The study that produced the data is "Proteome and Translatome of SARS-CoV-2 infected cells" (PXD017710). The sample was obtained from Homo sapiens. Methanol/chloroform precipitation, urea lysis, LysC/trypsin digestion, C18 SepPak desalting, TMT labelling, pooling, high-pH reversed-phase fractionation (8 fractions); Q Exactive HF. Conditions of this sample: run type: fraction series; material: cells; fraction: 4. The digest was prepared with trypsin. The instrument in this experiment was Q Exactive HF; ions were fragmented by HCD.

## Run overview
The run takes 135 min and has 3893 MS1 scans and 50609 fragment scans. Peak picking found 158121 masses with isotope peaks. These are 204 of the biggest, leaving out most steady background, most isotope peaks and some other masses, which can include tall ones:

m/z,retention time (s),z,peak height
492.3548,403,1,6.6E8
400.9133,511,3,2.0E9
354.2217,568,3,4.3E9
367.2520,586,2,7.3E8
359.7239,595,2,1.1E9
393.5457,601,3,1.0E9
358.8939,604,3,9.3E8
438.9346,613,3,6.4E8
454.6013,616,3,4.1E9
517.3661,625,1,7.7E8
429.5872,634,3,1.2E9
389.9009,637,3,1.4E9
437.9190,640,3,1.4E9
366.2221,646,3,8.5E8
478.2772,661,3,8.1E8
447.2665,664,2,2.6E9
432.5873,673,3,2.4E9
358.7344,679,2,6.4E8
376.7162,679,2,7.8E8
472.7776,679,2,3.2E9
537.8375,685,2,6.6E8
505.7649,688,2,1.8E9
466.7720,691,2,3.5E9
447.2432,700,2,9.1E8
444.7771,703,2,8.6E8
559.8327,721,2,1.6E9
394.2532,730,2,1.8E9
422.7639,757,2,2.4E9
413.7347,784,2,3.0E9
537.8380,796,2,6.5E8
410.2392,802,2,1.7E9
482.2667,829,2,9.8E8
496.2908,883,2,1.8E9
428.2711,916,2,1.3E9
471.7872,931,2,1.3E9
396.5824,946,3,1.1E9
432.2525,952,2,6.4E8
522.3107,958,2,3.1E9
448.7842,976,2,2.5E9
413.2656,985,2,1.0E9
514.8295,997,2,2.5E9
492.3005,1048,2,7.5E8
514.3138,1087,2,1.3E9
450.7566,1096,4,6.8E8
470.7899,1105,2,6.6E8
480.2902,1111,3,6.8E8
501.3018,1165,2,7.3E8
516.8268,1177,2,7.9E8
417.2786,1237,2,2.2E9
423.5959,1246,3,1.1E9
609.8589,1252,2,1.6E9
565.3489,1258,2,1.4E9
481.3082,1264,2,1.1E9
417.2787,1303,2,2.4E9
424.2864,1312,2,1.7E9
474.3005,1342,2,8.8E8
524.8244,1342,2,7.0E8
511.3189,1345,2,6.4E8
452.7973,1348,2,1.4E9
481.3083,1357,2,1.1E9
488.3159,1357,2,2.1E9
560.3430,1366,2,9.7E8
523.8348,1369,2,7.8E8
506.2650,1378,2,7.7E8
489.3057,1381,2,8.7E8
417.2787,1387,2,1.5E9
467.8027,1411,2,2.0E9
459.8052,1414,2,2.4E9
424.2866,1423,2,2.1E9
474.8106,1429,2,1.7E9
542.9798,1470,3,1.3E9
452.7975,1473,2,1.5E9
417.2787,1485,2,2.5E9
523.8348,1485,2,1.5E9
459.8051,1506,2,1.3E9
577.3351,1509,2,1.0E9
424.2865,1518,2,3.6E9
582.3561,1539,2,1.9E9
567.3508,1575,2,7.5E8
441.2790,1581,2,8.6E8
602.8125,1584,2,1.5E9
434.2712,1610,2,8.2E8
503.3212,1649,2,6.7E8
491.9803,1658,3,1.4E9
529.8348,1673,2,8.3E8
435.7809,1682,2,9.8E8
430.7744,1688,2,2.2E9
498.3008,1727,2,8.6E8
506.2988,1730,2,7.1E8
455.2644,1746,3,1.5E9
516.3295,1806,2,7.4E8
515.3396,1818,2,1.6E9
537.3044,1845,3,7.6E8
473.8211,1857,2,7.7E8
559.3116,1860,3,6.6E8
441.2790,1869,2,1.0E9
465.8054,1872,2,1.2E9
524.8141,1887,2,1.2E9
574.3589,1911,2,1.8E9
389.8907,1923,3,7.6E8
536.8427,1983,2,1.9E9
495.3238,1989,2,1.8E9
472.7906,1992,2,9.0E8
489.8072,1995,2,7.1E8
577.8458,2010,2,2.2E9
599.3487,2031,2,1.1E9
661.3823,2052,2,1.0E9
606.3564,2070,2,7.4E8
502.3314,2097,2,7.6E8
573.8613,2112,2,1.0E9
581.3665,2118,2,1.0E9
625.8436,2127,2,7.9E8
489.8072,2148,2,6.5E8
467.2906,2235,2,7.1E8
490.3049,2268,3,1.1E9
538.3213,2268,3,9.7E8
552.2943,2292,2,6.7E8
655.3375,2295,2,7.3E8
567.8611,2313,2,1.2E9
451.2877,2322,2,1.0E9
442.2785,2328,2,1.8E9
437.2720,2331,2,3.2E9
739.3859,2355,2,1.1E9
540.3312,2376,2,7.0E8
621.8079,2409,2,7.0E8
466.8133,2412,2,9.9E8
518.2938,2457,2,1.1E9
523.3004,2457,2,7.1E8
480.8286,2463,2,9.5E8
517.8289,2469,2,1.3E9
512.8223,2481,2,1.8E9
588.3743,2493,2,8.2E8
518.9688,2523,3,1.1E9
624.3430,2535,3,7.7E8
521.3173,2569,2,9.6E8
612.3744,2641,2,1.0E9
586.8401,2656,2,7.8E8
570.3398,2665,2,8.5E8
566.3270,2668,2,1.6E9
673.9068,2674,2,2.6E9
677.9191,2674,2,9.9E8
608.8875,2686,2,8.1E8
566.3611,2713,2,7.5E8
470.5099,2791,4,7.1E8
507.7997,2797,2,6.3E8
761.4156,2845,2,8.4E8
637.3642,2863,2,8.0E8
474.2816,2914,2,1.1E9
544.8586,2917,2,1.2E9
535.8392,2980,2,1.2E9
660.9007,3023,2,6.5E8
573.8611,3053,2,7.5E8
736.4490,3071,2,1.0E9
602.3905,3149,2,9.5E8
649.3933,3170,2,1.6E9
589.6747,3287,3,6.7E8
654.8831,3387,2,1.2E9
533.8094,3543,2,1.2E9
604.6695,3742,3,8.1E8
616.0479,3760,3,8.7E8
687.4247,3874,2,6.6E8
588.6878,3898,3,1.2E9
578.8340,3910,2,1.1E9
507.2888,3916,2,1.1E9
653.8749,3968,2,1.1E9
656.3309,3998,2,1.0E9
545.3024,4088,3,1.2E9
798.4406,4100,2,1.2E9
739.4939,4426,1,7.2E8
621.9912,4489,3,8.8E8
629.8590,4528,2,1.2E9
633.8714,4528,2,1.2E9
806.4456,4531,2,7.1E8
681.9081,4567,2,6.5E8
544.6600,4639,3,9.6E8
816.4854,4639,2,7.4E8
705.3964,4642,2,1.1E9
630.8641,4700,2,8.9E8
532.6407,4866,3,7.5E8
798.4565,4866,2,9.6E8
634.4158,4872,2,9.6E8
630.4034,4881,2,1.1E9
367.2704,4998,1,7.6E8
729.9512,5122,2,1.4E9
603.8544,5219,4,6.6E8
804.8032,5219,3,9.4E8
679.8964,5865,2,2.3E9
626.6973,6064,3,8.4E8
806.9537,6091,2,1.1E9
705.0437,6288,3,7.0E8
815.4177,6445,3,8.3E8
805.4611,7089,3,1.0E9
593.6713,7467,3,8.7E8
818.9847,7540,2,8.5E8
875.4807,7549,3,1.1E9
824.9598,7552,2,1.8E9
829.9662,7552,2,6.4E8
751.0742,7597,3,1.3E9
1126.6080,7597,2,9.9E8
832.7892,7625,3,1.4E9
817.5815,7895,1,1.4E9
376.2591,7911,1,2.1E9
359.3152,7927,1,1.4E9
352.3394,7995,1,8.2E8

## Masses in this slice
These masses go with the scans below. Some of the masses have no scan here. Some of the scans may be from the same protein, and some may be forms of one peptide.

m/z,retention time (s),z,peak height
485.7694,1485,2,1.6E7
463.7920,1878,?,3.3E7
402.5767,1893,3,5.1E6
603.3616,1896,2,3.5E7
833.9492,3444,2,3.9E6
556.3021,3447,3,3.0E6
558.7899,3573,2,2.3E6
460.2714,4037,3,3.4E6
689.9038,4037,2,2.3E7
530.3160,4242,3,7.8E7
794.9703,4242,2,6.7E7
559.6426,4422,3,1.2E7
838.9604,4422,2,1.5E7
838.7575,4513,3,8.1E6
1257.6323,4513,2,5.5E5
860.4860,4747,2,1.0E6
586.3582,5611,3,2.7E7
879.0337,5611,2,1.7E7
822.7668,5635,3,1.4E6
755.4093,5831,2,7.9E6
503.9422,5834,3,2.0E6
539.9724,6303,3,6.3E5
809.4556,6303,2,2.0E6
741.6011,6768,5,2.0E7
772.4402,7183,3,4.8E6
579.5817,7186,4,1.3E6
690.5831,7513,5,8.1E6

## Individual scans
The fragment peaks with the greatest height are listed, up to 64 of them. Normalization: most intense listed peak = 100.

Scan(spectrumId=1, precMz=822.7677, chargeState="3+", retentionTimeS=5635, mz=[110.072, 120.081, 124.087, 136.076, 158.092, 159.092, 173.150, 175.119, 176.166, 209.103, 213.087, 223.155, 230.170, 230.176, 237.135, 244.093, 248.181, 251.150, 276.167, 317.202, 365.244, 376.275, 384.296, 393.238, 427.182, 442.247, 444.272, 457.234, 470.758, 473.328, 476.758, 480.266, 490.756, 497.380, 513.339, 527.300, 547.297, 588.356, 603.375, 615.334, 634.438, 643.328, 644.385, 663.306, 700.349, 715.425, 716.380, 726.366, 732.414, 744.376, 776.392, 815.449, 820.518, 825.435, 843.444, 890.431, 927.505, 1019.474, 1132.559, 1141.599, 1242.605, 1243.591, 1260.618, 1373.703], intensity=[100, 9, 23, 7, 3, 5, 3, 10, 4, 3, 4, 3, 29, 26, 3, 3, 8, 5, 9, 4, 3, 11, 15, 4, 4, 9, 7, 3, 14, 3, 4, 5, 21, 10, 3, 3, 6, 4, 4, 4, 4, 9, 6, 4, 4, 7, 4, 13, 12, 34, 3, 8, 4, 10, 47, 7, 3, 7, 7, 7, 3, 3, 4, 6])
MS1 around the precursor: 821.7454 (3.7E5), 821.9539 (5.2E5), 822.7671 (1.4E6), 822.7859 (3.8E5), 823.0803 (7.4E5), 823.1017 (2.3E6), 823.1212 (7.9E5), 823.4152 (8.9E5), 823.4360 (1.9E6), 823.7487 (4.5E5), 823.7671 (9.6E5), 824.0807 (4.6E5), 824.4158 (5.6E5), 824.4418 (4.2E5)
ID: (tmt)-SYYTVHLLQLENINSGETR [99%]
Protein: Tyrosine-protein phosphatase non-receptor type 2 (PTPN2, P17706)
What each peak is:
- 110.072: Imm-H
- 136.076: Imm-Y
- 158.092: y1-NH3
- 175.119: y1
- 223.155: int HL-CO
- 230.170: intact tag
- 237.135: int VH
- 244.093: int EN
- 251.150: int HL
- 276.167: y2
- 317.202: b1
- 480.266: b2
- 490.756: b6^2
- 547.297: b7^2
- 615.334: a3
- 643.328: b3
- 663.306: y6
- 716.380: a4
- 726.366: b4-H2O
- 744.376: b4
- 776.392: y7
- 815.449: a5
- 825.435: b5-H2O
- 843.444: b5
- 890.431: y8
- 1019.474: y9
- 1132.559: y10
- 1242.605: y11-H2O
- 1243.591: y11-NH3
- 1260.618: y11
- 1373.703: y12

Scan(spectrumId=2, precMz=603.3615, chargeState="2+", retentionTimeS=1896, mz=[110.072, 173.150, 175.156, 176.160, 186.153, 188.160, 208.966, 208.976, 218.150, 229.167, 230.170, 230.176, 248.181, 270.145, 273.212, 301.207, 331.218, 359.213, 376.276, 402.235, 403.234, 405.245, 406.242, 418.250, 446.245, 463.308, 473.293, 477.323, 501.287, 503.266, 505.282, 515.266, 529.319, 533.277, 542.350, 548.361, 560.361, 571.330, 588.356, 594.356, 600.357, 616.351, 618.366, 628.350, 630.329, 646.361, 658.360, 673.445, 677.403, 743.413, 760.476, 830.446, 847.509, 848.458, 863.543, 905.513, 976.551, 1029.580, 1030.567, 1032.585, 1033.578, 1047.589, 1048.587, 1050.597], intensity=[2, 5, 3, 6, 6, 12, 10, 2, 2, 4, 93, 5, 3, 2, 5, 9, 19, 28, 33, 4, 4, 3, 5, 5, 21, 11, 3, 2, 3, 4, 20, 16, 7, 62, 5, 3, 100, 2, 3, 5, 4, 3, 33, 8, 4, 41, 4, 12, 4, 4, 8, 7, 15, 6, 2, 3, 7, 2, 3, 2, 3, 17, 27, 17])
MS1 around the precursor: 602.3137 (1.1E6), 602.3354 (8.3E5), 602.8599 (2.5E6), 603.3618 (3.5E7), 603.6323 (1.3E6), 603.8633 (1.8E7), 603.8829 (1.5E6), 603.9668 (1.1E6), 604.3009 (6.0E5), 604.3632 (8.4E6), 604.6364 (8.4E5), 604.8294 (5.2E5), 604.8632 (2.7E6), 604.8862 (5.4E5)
ID: (tmt)-ESSLPSK(tmt) [99%]
Protein: Erlin-1 (ERLIN1, O75477)
What each peak is:
- 230.170: intact tag
- 331.218: a1
- 359.213: b1
- 376.276: y1
- 418.250: a2
- 446.245: b2
- 463.308: y2
- 505.282: a3
- 515.266: b3-H2O
- 533.277: b3
- 542.350: y3-H2O
- 560.361: y3
- 594.356: parent-H2O^2
- 618.366: a4
- 628.350: b4-H2O
- 646.361: b4
- 673.445: y4
- 743.413: b5
- 760.476: y5
- 830.446: b6
- 847.509: y6

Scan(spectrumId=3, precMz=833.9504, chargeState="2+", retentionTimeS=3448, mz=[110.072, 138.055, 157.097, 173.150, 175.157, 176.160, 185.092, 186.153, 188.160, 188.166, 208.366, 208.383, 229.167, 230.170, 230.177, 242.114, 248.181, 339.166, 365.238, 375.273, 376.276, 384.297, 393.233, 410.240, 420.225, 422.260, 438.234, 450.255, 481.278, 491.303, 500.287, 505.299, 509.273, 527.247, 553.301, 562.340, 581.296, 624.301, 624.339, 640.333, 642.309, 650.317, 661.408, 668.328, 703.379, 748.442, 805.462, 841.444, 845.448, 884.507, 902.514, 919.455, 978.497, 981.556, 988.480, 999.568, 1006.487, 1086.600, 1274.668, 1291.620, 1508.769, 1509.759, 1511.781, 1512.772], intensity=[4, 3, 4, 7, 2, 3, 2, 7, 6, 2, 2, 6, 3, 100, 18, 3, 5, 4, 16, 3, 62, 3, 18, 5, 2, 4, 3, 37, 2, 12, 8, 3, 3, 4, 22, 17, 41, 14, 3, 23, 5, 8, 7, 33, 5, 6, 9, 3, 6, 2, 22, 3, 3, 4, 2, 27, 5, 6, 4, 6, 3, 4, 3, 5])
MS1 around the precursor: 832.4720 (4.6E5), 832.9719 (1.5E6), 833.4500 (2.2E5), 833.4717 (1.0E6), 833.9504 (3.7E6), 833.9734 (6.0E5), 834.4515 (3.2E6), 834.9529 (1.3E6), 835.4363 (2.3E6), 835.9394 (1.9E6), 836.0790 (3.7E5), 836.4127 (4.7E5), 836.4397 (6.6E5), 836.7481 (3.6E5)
ID: (tmt)-YGMSPPGSVADK(tmt) [99%]
Protein: Large ribosomal subunit protein uL24m (MRPL24, Q96A35)
What each peak is:
- 157.097: int SP-CO
- 185.092: int SP
- 230.170: intact tag
- 242.114: int PGS
- 339.166: int SPPG
- 365.238: a1
- 376.276: y1
- 393.233: b1
- 422.260: a2
- 438.234: int PPGSV
- 450.255: b2
- 491.303: y2
- 500.287: y8^2
- 509.273: int PPGSVA
- 527.247: int PGSVAD
- 553.301: a3
- 562.340: y3
- 581.296: b3
- 640.333: a4
- 650.317: b4-H2O
- 661.408: y4
- 668.328: b4
- 748.442: y5
- 805.462: y6
- 884.507: y7-H2O
- 902.514: y7
- 919.455: b7
- 978.497: a8
- 981.556: y8-H2O
- 988.480: b8-H2O
- 999.568: y8
- 1006.487: b8
- 1086.600: y9
- 1274.668: y11
- 1291.620: b11

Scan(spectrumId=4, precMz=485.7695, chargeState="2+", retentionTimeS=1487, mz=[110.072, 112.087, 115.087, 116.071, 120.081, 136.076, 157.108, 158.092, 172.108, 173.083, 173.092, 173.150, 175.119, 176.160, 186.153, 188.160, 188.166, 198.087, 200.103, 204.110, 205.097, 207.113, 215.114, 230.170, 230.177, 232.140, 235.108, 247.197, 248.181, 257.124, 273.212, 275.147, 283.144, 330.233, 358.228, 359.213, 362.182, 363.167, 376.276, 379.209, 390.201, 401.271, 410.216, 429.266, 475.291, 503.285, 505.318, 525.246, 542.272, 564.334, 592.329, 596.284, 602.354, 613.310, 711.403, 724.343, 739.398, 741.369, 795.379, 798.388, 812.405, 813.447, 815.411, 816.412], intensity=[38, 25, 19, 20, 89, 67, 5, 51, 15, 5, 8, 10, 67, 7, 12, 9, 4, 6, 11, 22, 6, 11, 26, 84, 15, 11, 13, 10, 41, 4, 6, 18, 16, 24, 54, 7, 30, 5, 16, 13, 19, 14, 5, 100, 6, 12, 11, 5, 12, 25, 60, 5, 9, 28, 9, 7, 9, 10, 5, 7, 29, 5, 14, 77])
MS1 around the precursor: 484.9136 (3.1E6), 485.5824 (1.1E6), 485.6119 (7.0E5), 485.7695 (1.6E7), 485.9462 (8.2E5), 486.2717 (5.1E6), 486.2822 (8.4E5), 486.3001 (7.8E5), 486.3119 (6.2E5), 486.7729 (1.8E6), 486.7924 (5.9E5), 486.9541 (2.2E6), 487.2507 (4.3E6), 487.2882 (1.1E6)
ID: (tmt)-GAAYGFR [70%]; (tmt)-GAAYFGR [10%]; none of these [20%]
These differ by one swap of neighbours.
Protein: Formin-like protein 1 (FMNL1, O95466), if the peptide is right
What each peak is (best match):
- 112.087: Imm-R-NH3
- 120.081: Imm-F
- 136.076: Imm-Y
- 157.108: y1-H2O
- 158.092: y1-NH3
- 175.119: y1
- 205.097: int GF
- 207.113: int AY-CO
- 230.170: intact tag
- 235.108: int AY
- 330.233: a2
- 358.228: b2
- 362.182: y3-NH3
- 363.167: int AAYG
- 379.209: y3
- 401.271: a3
- 429.266: b3
- 525.246: y4-NH3
- 542.272: y4
- 564.334: a4
- 592.329: b4
- 596.284: y5-NH3
- 613.310: y5

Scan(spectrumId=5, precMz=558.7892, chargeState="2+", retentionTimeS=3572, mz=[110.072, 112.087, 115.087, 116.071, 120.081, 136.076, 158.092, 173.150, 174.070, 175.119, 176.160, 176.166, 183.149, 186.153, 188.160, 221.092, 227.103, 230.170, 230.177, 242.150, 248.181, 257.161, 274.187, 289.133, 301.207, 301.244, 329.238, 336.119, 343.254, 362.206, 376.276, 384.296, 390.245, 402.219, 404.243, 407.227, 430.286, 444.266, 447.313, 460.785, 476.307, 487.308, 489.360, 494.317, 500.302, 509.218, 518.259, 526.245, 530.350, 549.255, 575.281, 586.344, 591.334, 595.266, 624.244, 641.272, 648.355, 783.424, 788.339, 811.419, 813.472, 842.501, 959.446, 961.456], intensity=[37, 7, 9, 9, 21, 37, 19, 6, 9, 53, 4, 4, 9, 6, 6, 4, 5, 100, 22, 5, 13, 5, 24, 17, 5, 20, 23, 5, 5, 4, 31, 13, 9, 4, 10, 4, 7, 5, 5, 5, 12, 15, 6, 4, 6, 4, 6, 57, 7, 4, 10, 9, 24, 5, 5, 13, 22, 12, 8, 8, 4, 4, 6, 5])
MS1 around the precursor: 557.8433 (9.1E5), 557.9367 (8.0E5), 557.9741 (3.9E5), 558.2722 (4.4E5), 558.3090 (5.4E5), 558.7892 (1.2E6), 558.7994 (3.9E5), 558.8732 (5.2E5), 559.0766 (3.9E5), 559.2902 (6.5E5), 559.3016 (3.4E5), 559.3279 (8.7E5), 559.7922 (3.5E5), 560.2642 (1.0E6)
ID: (tmt)-VFN(deam)GYMR [99%]
Protein: Suppressor of tumorigenicity 14 protein (ST14, Q9Y5Y6)
What each peak is:
- 112.087: Imm-R-NH3
- 120.081: Imm-F
- 136.076: Imm-Y
- 158.092: y1-NH3
- 175.119: y1
- 221.092: int GY
- 230.170: intact tag
- 289.133: y2-NH3
- 301.244: a1
- 329.238: b1
- 336.119: int N(deam)GY
- 476.307: b2
- 509.218: y4-NH3
- 526.245: y4
- 591.334: b3
- 624.244: y5-NH3
- 641.272: y5
- 648.355: b4
- 783.424: a5
- 788.339: y6
- 811.419: b5

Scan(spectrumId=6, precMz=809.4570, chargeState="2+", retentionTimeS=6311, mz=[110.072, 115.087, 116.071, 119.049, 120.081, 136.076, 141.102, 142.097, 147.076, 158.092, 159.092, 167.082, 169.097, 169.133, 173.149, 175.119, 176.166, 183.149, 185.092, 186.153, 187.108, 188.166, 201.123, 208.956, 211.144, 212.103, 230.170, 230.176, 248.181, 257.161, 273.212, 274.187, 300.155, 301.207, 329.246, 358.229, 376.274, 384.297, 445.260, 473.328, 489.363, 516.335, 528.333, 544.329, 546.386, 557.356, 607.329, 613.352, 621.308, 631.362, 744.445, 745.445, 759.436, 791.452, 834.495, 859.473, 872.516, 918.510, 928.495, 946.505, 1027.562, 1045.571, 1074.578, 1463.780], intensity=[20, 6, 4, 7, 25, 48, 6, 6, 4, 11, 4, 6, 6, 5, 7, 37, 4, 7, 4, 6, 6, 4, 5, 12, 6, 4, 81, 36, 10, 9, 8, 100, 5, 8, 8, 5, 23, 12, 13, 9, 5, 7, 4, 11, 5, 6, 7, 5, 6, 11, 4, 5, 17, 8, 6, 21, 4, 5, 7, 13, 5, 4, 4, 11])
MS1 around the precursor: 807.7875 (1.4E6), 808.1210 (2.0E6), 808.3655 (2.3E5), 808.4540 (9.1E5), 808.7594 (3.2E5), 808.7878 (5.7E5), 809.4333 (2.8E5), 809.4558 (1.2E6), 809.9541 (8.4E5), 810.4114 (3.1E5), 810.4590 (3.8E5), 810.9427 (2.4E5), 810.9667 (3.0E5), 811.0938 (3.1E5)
ID: (tmt)-AGSVSLDSVLADVR [99%]
Protein: Formin-like protein 1 (FMNL1, O95466)
What each peak is:
- 158.092: y1-NH3
- 175.119: y1
- 230.170: intact tag
- 257.161: y2-NH3
- 273.212: a1
- 274.187: y2
- 300.155: int LAD
- 301.207: b1
- 358.229: b2
- 445.260: b3
- 516.335: a4
- 544.329: b4
- 613.352: b5-H2O
- 631.362: b5
- 744.445: b6
- 759.436: y7
- 859.473: b7
- 918.510: a8
- 928.495: b8-H2O
- 946.505: b8
- 1027.562: b9-H2O
- 1045.571: b9
- 1074.578: y10

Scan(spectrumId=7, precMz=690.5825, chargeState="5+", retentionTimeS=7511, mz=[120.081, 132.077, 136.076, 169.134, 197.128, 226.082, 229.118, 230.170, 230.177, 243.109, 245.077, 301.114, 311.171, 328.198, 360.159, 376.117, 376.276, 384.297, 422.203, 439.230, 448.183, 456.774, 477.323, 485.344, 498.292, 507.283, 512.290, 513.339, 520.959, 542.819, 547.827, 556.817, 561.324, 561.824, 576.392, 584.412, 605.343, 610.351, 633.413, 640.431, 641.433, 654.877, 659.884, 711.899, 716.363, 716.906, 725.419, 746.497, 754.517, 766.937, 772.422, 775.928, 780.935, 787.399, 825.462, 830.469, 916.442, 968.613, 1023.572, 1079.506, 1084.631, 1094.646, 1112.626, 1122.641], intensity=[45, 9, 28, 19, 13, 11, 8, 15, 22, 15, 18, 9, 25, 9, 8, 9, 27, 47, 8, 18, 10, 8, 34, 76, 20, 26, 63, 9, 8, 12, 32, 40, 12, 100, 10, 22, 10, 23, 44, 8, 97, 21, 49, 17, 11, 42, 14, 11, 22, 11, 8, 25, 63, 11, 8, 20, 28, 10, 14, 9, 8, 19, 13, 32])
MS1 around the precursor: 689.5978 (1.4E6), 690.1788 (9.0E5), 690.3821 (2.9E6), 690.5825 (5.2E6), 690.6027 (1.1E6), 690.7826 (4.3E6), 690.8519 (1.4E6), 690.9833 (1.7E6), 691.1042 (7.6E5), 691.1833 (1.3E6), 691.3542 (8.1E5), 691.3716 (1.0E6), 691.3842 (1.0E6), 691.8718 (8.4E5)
ID: no peptide assigned

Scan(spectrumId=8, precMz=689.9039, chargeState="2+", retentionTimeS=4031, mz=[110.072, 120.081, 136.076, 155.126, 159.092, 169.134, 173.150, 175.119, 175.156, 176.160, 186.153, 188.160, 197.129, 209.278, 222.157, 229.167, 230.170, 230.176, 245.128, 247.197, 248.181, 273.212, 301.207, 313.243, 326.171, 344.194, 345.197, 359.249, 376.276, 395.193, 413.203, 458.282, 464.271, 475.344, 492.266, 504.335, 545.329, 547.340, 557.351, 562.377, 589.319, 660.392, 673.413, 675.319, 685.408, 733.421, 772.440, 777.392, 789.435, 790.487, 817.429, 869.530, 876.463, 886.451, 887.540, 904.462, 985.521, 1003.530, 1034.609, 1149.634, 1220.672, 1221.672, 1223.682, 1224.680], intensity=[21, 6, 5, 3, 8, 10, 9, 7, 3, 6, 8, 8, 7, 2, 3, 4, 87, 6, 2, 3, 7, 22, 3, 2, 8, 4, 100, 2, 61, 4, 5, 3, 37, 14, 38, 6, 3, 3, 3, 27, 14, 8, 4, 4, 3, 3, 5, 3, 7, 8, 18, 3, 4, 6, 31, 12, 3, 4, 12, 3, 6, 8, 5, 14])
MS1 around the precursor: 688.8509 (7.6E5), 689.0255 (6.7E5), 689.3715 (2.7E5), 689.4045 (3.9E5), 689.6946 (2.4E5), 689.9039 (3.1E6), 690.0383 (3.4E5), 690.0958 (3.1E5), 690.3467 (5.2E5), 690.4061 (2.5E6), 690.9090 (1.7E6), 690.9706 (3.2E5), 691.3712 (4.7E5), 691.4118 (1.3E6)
ID: (tmt)-DFPVESVK(tmt) [99%]
Protein: Pinin (PNN, Q9H307)
What each peak is:
- 120.081: Imm-F
- 169.134: int PV-CO
- 197.129: int PV
- 230.170: intact tag
- 245.128: int FP
- 326.171: int PVE
- 344.194: int FPV
- 345.197: b1
- 359.249: y1-NH3
- 376.276: y1
- 413.203: int PVES
- 464.271: a2
- 475.344: y2
- 492.266: b2
- 562.377: y3
- 589.319: b3
- 673.413: y4-H2O
- 789.435: a5
- 790.487: y5
- 817.429: b5
- 869.530: y6-H2O
- 876.463: a6
- 886.451: b6-H2O
- 887.540: y6
- 904.462: b6
- 985.521: b7-H2O
- 1003.530: b7
- 1034.609: y7

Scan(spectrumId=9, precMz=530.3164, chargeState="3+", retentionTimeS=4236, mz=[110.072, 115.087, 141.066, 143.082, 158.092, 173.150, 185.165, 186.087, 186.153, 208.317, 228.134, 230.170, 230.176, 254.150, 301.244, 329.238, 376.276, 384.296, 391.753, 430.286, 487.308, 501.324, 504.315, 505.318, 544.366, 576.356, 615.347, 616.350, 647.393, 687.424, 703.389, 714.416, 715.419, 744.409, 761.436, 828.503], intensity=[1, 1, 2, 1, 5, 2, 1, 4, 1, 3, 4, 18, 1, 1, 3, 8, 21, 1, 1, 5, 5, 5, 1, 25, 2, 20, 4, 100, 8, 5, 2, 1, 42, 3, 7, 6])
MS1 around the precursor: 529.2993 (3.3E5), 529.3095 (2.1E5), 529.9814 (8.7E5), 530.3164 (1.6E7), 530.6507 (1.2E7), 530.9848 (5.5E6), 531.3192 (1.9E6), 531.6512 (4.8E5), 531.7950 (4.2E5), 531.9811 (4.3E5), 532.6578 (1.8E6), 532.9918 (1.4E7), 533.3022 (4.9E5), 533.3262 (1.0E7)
ID: (tmt)-VTADVINAAEK(tmt) [99%]
Protein: D-3-phosphoglycerate dehydrogenase (PHGDH, O43175)
What each peak is:
- 115.087: int AA-CO
- 143.082: int AA
- 158.092: int NA-CO
- 186.087: int NA
- 228.134: int IN
- 230.170: intact tag
- 301.244: a1
- 329.238: b1
- 376.276: y1
- 430.286: b2
- 487.308: y2-H2O
- 501.324: b3
- 505.318: y2
- 576.356: y3
- 616.350: b4
- 647.393: y4
- 687.424: a5
- 715.419: b5
- 744.409: y5-NH3
- 761.436: y5
- 828.503: b6

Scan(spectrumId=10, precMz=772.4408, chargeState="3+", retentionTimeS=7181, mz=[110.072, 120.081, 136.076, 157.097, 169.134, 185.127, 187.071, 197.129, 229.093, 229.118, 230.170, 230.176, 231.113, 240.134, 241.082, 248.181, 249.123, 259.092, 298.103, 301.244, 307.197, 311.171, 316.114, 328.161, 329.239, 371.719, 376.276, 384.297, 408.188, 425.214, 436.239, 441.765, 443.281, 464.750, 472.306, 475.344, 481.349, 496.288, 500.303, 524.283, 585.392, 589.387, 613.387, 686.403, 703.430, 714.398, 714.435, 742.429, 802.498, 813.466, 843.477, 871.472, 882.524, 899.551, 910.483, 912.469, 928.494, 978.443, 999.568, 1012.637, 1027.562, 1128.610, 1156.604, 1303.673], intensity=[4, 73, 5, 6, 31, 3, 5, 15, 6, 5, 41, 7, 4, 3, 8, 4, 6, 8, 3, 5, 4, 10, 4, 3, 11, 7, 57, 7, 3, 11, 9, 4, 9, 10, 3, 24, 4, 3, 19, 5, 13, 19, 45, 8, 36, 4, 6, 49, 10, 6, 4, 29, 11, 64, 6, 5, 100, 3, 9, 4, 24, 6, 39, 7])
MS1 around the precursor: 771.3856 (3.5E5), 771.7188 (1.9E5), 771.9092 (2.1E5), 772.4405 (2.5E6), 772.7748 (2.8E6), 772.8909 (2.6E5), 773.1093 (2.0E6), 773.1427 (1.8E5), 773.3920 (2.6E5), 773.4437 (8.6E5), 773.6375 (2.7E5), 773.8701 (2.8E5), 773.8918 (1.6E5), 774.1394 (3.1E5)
ID: (tmt)-VNGLEEGVEFLPVNNVK(tmt) [99%]
Protein: Suppressor of tumorigenicity 14 protein (ST14, Q9Y5Y6)
What each peak is:
- 120.081: Imm-F
- 157.097: int GV
- 169.134: int PV-CO
- 187.071: int EG
- 197.129: int PV
- 229.093: int NN
- 229.118: int VE
- 230.170: intact tag
- 241.082: int EE-H2O
- 259.092: int EE
- 298.103: int EEG-H2O
- 301.244: a1
- 311.171: int PVN
- 316.114: int EEG
- 328.161: int VNN
- 329.239: b1
- 376.276: y1
- 425.214: int PVNN
- 441.765: y6-NH3^2
- 443.281: b2
- 472.306: a3
- 475.344: y2
- 500.303: b3
- 524.283: int PVNNV
- 585.392: a4
- 589.387: y3
- 613.387: b4
- 686.403: y4-NH3
- 703.430: y4
- 714.435: a5
- 742.429: b5
- 802.498: y5
- 843.477: a6
- 871.472: b6
- 882.524: y6-NH3
- 899.551: y6
- 910.483: b7-H2O
- 928.494: b7
- 999.568: a8
- 1012.637: y7
- 1027.562: b8
- 1128.610: a9
- 1156.604: b9
- 1303.673: b10

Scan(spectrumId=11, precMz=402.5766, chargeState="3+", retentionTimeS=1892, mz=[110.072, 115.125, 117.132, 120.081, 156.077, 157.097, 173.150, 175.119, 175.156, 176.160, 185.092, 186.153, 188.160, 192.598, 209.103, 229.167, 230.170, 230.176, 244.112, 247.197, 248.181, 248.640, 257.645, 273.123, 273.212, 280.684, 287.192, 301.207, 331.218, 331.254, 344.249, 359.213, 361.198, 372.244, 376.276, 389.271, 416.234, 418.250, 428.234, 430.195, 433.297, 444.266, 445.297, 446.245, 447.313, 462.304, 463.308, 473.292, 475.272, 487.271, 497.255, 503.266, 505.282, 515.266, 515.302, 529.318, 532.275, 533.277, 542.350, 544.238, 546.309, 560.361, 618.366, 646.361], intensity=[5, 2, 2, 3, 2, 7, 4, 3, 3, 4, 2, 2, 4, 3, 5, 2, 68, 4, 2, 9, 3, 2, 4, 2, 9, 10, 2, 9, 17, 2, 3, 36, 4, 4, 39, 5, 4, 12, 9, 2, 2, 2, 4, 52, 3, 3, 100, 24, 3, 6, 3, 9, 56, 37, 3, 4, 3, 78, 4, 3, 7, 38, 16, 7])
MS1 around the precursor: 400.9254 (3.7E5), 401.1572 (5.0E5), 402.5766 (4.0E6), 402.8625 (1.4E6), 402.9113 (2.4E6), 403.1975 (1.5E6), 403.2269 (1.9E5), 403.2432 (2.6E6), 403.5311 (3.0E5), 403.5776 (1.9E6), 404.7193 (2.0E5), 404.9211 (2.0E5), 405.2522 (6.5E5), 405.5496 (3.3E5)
Same neutral mass as scan 2, in a different charge state and at about the same time. The peaks in common include that scan's b1, b2, b3, b4, y1, y2 and y3.
ID: (tmt)-ESSLPSK(tmt) [99%]
Protein: Erlin-1 (ERLIN1, O75477)
What each peak is:
- 157.097: int PS-CO
- 185.092: int PS
- 230.170: intact tag
- 280.684: y3^2
- 331.218: a1
- 359.213: b1
- 376.276: y1
- 418.250: a2
- 428.234: b2-H2O
- 445.297: y2-H2O
- 446.245: b2
- 463.308: y2
- 505.282: a3
- 515.266: b3-H2O
- 533.277: b3
- 542.350: y3-H2O
- 560.361: y3
- 618.366: a4
- 646.361: b4

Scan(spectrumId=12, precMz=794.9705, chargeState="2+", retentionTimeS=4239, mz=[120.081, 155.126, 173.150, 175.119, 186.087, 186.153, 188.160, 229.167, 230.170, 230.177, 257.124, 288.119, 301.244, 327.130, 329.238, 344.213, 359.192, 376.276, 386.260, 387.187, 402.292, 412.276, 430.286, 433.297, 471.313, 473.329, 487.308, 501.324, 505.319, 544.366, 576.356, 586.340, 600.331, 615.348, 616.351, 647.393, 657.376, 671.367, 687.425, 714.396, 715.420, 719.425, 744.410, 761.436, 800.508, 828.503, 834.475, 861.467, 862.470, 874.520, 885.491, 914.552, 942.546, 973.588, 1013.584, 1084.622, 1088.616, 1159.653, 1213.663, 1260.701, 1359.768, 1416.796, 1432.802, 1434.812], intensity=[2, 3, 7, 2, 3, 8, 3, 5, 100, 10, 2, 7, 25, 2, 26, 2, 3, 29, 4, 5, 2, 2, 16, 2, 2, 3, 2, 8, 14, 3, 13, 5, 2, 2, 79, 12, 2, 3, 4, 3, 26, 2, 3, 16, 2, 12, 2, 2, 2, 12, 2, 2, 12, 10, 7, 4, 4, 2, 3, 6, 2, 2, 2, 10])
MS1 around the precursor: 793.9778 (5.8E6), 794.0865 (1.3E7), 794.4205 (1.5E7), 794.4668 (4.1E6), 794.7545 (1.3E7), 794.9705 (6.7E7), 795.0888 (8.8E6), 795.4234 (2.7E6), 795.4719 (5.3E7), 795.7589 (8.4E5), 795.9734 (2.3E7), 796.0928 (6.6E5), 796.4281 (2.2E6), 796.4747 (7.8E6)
Same neutral mass as scan 9, in a different charge state and at about the same time. Recurring here: scan 9's b4, b5, b6, y1, y2, y3, y4 and y5.
ID: (tmt)-VTADVINAAEK(tmt) [99%]
Protein: D-3-phosphoglycerate dehydrogenase (PHGDH, O43175)
What each peak is:
- 186.087: int NA
- 230.170: intact tag
- 257.124: int NAA
- 288.119: int TAD
- 301.244: a1
- 329.238: b1
- 376.276: y1
- 387.187: int TADV
- 402.292: a2
- 412.276: b2-H2O
- 430.286: b2
- 473.329: a3
- 487.308: y2-H2O
- 501.324: b3
- 505.319: y2
- 576.356: y3
- 616.351: b4
- 647.393: y4
- 687.425: a5
- 715.420: b5
- 744.410: y5-NH3
- 761.436: y5
- 800.508: a6
- 828.503: b6
- 874.520: y6
- 914.552: a7
- 942.546: b7
- 973.588: y7
- 1013.584: b8
- 1084.622: b9
- 1088.616: y8
- 1159.653: y9
- 1213.663: b10
- 1260.701: y10

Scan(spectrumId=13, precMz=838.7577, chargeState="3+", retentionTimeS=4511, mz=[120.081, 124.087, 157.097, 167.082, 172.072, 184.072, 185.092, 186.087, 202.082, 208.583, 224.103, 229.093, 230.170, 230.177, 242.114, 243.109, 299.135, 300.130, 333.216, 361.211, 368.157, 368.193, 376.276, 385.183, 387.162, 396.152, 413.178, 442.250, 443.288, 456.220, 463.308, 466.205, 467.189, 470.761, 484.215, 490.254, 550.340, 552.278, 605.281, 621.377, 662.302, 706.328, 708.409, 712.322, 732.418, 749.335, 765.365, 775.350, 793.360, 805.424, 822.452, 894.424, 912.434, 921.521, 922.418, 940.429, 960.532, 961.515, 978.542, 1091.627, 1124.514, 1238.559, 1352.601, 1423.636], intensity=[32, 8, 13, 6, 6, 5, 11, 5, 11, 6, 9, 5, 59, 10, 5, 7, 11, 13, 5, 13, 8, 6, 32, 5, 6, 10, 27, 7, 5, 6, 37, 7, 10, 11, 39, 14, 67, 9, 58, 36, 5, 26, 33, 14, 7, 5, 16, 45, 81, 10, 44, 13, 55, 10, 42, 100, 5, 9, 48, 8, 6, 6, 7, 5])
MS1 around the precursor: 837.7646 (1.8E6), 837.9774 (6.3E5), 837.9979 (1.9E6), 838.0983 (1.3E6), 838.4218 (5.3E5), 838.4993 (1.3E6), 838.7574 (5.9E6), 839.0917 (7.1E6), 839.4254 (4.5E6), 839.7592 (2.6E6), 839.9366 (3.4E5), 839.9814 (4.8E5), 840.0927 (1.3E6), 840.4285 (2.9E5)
ID: (tmt)-MEDTSFPSGGNAIGVNSASSK(tmt) [99%]
Protein: Protein enabled homolog (ENAH, Q8N8S7)
What each peak is:
- 120.081: Imm-F
- 157.097: int GV
- 167.082: int PS-H2O
- 172.072: int GN
- 184.072: int NS-H2O
- 185.092: int PS
- 186.087: int NA
- 202.082: int NS
- 224.103: int PSG-H2O
- 229.093: int GGN
- 230.170: intact tag
- 242.114: int PSG
- 243.109: int GNA
- 299.135: int PSGG
- 300.130: int GGNA
- 333.216: a1
- 361.211: b1
- 376.276: y1
- 413.178: int PSGGN
- 463.308: y2
- 484.215: int PSGGNA
- 490.254: b2
- 550.340: y3
- 605.281: b3
- 621.377: y4
- 706.328: b4
- 708.409: y5
- 765.365: a5
- 775.350: b5-H2O
- 793.360: b5
- 805.424: y6-NH3
- 822.452: y6
- 912.434: a6
- 921.521: y7
- 922.418: b6-H2O
- 940.429: b6
- 960.532: y8-H2O
- 961.515: y8-NH3
- 978.542: y8
- 1091.627: y9
- 1124.514: b8
- 1238.559: b10
- 1352.601: b11
- 1423.636: b12

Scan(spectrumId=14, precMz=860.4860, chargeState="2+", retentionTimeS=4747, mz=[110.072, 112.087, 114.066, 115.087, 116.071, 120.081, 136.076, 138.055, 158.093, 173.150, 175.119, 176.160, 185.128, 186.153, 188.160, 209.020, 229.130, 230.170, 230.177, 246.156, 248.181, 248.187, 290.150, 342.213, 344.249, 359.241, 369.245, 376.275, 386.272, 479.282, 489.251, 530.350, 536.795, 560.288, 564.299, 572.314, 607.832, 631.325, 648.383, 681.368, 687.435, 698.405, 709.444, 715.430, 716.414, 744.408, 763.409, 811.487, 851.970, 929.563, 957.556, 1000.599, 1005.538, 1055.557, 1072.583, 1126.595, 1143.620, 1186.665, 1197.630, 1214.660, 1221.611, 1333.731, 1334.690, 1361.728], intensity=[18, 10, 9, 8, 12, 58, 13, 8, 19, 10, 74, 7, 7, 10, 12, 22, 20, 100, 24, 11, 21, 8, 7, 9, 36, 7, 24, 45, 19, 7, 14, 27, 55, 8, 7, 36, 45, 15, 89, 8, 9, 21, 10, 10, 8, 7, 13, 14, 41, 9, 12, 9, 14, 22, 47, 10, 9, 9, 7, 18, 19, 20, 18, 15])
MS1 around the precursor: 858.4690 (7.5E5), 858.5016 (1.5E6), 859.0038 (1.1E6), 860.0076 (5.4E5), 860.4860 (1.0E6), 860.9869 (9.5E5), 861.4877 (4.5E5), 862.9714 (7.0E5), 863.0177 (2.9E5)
ID: (tmt)-RISEIEDAAFLAR [99%]
Protein: Erlin-1 (ERLIN1, O75477)
What each peak is:
- 112.087: Imm-R-NH3
- 120.081: Imm-F
- 158.093: y1-NH3
- 175.119: y1
- 185.128: int LA
- 229.130: y2-NH3
- 230.170: intact tag
- 246.156: y2
- 290.150: int AAF
- 342.213: y3-NH3
- 359.241: y3
- 386.272: b1
- 479.282: b6^2
- 536.795: b7^2
- 572.314: b8^2
- 607.832: b9^2
- 648.383: y6
- 681.368: b10^2
- 687.435: a4
- 698.405: b4-NH3
- 715.430: b4
- 763.409: y7
- 811.487: b5-NH3
- 851.970: parent-NH3^2
- 929.563: a6
- 957.556: b6
- 1005.538: y9
- 1055.557: b7-NH3
- 1072.583: b7
- 1126.595: b8-NH3
- 1143.620: b8
- 1186.665: a9
- 1197.630: b9-NH3
- 1214.660: b9
- 1221.611: y11
- 1333.731: a10
- 1334.690: y12
- 1361.728: b10

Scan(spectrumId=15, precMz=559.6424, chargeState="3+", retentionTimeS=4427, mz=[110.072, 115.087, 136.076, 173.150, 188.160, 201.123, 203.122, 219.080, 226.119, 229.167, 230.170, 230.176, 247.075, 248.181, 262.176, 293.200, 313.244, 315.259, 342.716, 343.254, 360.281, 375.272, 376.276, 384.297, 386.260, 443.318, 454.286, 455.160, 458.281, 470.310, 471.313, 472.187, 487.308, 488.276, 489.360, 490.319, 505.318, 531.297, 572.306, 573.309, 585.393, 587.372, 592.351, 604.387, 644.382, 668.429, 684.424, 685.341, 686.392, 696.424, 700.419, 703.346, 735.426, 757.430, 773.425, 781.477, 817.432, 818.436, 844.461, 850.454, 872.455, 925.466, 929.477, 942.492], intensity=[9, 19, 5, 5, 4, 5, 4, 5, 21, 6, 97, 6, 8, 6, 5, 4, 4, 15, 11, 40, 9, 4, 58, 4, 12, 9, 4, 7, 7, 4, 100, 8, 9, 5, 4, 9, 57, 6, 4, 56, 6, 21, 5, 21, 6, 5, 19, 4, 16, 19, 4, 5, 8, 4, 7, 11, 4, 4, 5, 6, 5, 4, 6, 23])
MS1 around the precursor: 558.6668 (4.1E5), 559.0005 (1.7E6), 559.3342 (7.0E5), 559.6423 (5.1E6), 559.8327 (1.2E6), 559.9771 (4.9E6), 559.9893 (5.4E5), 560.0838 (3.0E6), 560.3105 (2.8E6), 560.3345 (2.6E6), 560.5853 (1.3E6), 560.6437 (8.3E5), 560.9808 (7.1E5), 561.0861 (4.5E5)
ID: (tmt)-IQPQMDMVEK(tmt) [99%]
Protein: Ketosamine-3-kinase (FN3KRP, Q9HA64)
What each peak is:
- 219.080: int MD-CO
- 226.119: int QP
- 230.170: intact tag
- 247.075: int MD
- 315.259: a1
- 343.254: b1
- 376.276: y1
- 443.318: a2
- 454.286: b2-NH3
- 471.313: b2
- 472.187: int PQMD
- 487.308: y2-H2O
- 505.318: y2
- 604.387: y3
- 668.429: a4
- 696.424: b4
- 735.426: y4
- 850.454: y5
- 925.466: b6-NH3
- 942.492: b6
Probable second peptide in the scan: (tmt)-IDDIADGAVK(tmt)PPPNK(tmt) (4+, m/z 560.08): b2 458.281, y2 490.319, b3 573.309, y3 587.372, y4 684.424, b4 686.392, b5 757.430, y5 781.477, b6 872.455, b7 929.477

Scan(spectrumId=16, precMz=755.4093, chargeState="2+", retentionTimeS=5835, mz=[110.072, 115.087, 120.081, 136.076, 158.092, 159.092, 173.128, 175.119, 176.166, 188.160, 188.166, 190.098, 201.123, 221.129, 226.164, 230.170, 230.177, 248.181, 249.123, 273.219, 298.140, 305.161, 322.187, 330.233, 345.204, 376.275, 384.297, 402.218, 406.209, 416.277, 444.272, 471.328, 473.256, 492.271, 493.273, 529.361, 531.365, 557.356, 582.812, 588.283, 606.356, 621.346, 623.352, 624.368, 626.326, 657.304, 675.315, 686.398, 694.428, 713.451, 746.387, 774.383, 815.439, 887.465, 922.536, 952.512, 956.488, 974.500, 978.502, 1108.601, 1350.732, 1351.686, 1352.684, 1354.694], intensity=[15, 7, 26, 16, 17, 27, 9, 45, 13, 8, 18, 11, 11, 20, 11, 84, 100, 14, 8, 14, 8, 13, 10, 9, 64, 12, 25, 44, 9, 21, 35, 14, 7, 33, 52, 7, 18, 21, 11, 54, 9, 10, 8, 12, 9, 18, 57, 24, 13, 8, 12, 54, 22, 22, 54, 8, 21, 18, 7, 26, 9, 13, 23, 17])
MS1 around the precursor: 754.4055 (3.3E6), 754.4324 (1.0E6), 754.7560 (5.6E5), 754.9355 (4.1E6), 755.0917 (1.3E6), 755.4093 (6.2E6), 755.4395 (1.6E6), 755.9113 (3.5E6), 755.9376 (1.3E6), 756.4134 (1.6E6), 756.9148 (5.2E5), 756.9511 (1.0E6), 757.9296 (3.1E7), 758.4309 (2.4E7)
ID: (tmt)-GDADSVLSLTFR [99%]
Protein: Suppressor of tumorigenicity 14 protein (ST14, Q9Y5Y6)
What each peak is:
- 120.081: Imm-F
- 158.092: y1-NH3
- 175.119: y1
- 230.170: intact tag
- 305.161: y2-NH3
- 322.187: y2
- 402.218: b2
- 406.209: y3-NH3
- 473.256: b3
- 588.283: b4
- 623.352: y5
- 657.304: b5-H2O
- 675.315: b5
- 746.387: a6
- 774.383: b6
- 887.465: b7
- 922.536: y8
- 956.488: b8-H2O
- 974.500: b8
- 1108.601: y10

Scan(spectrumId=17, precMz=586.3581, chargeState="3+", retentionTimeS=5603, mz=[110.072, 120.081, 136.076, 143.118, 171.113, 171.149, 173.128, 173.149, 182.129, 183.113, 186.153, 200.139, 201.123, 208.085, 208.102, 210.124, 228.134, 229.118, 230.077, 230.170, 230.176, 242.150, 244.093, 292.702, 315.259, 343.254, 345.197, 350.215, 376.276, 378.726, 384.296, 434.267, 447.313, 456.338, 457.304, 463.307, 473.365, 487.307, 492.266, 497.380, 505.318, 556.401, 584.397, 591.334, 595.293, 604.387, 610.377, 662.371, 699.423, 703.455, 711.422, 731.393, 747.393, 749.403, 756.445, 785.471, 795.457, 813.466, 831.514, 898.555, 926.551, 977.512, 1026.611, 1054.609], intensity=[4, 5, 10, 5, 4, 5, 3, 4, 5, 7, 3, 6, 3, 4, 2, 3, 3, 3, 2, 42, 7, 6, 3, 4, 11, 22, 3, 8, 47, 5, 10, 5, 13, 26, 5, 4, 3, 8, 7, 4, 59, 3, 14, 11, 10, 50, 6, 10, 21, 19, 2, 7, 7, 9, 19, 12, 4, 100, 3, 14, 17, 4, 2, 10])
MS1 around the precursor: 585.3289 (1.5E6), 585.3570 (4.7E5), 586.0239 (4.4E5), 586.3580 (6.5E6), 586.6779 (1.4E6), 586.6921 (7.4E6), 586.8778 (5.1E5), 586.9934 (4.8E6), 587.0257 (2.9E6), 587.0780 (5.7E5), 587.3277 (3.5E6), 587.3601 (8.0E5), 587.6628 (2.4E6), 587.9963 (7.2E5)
ID: (tmt)-ILQDGGLQVVEK(tmt) [99%]
Protein: D-3-phosphoglycerate dehydrogenase (PHGDH, O43175)
What each peak is:
- 143.118: int GL-CO
- 171.113: int GL
- 200.139: int QV-CO
- 201.123: int VE-CO
- 228.134: int QV
- 229.118: int VE
- 230.077: int DGG
- 230.170: intact tag
- 242.150: int LQ
- 244.093: int QD
- 315.259: a1
- 343.254: b1
- 376.276: y1
- 456.338: b2
- 487.307: y2-H2O
- 505.318: y2
- 556.401: a3
- 584.397: b3
- 604.387: y3
- 699.423: b4
- 703.455: y4
- 756.445: b5
- 785.471: a6
- 795.457: b6-H2O
- 813.466: b6
- 831.514: y5
- 898.555: a7
- 926.551: b7
- 1026.611: a8
- 1054.609: b8
Probable second peptide in the scan: (tmt)-DFVASIDATYAK(tmt) (3+, m/z 586.99): y2 447.313, b2 492.266, b3 591.334, y3 610.377, b4 662.371, y4 711.422, b5 749.403, b7 977.512

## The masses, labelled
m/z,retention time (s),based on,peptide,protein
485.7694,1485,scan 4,(tmt)-GAAYGFR (uncertain),"FMNL1, if the peptide is right"
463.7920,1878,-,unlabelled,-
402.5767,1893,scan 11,(tmt)-ESSLPSK(tmt),ERLIN1
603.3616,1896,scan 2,(tmt)-ESSLPSK(tmt),ERLIN1
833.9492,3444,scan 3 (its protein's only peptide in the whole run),(tmt)-YGMSPPGSVADK(tmt),MRPL24 (rests on one peptide)
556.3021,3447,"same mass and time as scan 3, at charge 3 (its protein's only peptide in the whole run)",(tmt)-YGMSPPGSVADK(tmt),MRPL24 (rests on one peptide)
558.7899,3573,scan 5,(tmt)-VFN(deam)GYMR,ST14
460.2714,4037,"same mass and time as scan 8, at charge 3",(tmt)-DFPVESVK(tmt),PNN
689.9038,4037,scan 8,(tmt)-DFPVESVK(tmt),PNN
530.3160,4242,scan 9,(tmt)-VTADVINAAEK(tmt),PHGDH
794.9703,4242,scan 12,(tmt)-VTADVINAAEK(tmt),PHGDH
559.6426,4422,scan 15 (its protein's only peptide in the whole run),(tmt)-IQPQMDMVEK(tmt),FN3KRP (rests on one peptide)
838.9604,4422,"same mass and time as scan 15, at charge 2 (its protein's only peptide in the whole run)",(tmt)-IQPQMDMVEK(tmt),FN3KRP (rests on one peptide)
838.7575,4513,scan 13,(tmt)-MEDTSFPSGGNAIGVNSASSK(tmt),ENAH
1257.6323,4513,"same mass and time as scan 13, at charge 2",(tmt)-MEDTSFPSGGNAIGVNSASSK(tmt),ENAH
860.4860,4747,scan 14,(tmt)-RISEIEDAAFLAR,ERLIN1
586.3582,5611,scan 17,(tmt)-ILQDGGLQVVEK(tmt),PHGDH
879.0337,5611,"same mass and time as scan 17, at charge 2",(tmt)-ILQDGGLQVVEK(tmt),PHGDH
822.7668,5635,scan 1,(tmt)-SYYTVHLLQLENINSGETR,PTPN2
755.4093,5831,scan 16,(tmt)-GDADSVLSLTFR,ST14
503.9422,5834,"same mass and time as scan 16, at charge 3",(tmt)-GDADSVLSLTFR,ST14
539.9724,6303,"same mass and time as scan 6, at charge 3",(tmt)-AGSVSLDSVLADVR,FMNL1
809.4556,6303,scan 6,(tmt)-AGSVSLDSVLADVR,FMNL1
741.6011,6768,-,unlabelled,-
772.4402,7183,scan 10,(tmt)-VNGLEEGVEFLPVNNVK(tmt),ST14
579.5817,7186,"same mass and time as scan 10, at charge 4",(tmt)-VNGLEEGVEFLPVNNVK(tmt),ST14
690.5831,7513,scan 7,unlabelled,-

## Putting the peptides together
- Scans 2, 11 and 14: 2 peptides of Erlin-1 (ERLIN1, O75477). These scans cover residues 243-255 and 324-330 of its 348 residues.
- Scans 5, 10 and 16: 3 peptides of Suppressor of tumorigenicity 14 protein (ST14, Q9Y5Y6). These scans cover residues 29-45, 89-95 and 250-261 of its 855 residues.
- Scans 9, 12 and 17: 2 peptides of D-3-phosphoglycerate dehydrogenase (PHGDH, O43175). These scans cover residues 22-33 and 59-69 of its 533 residues.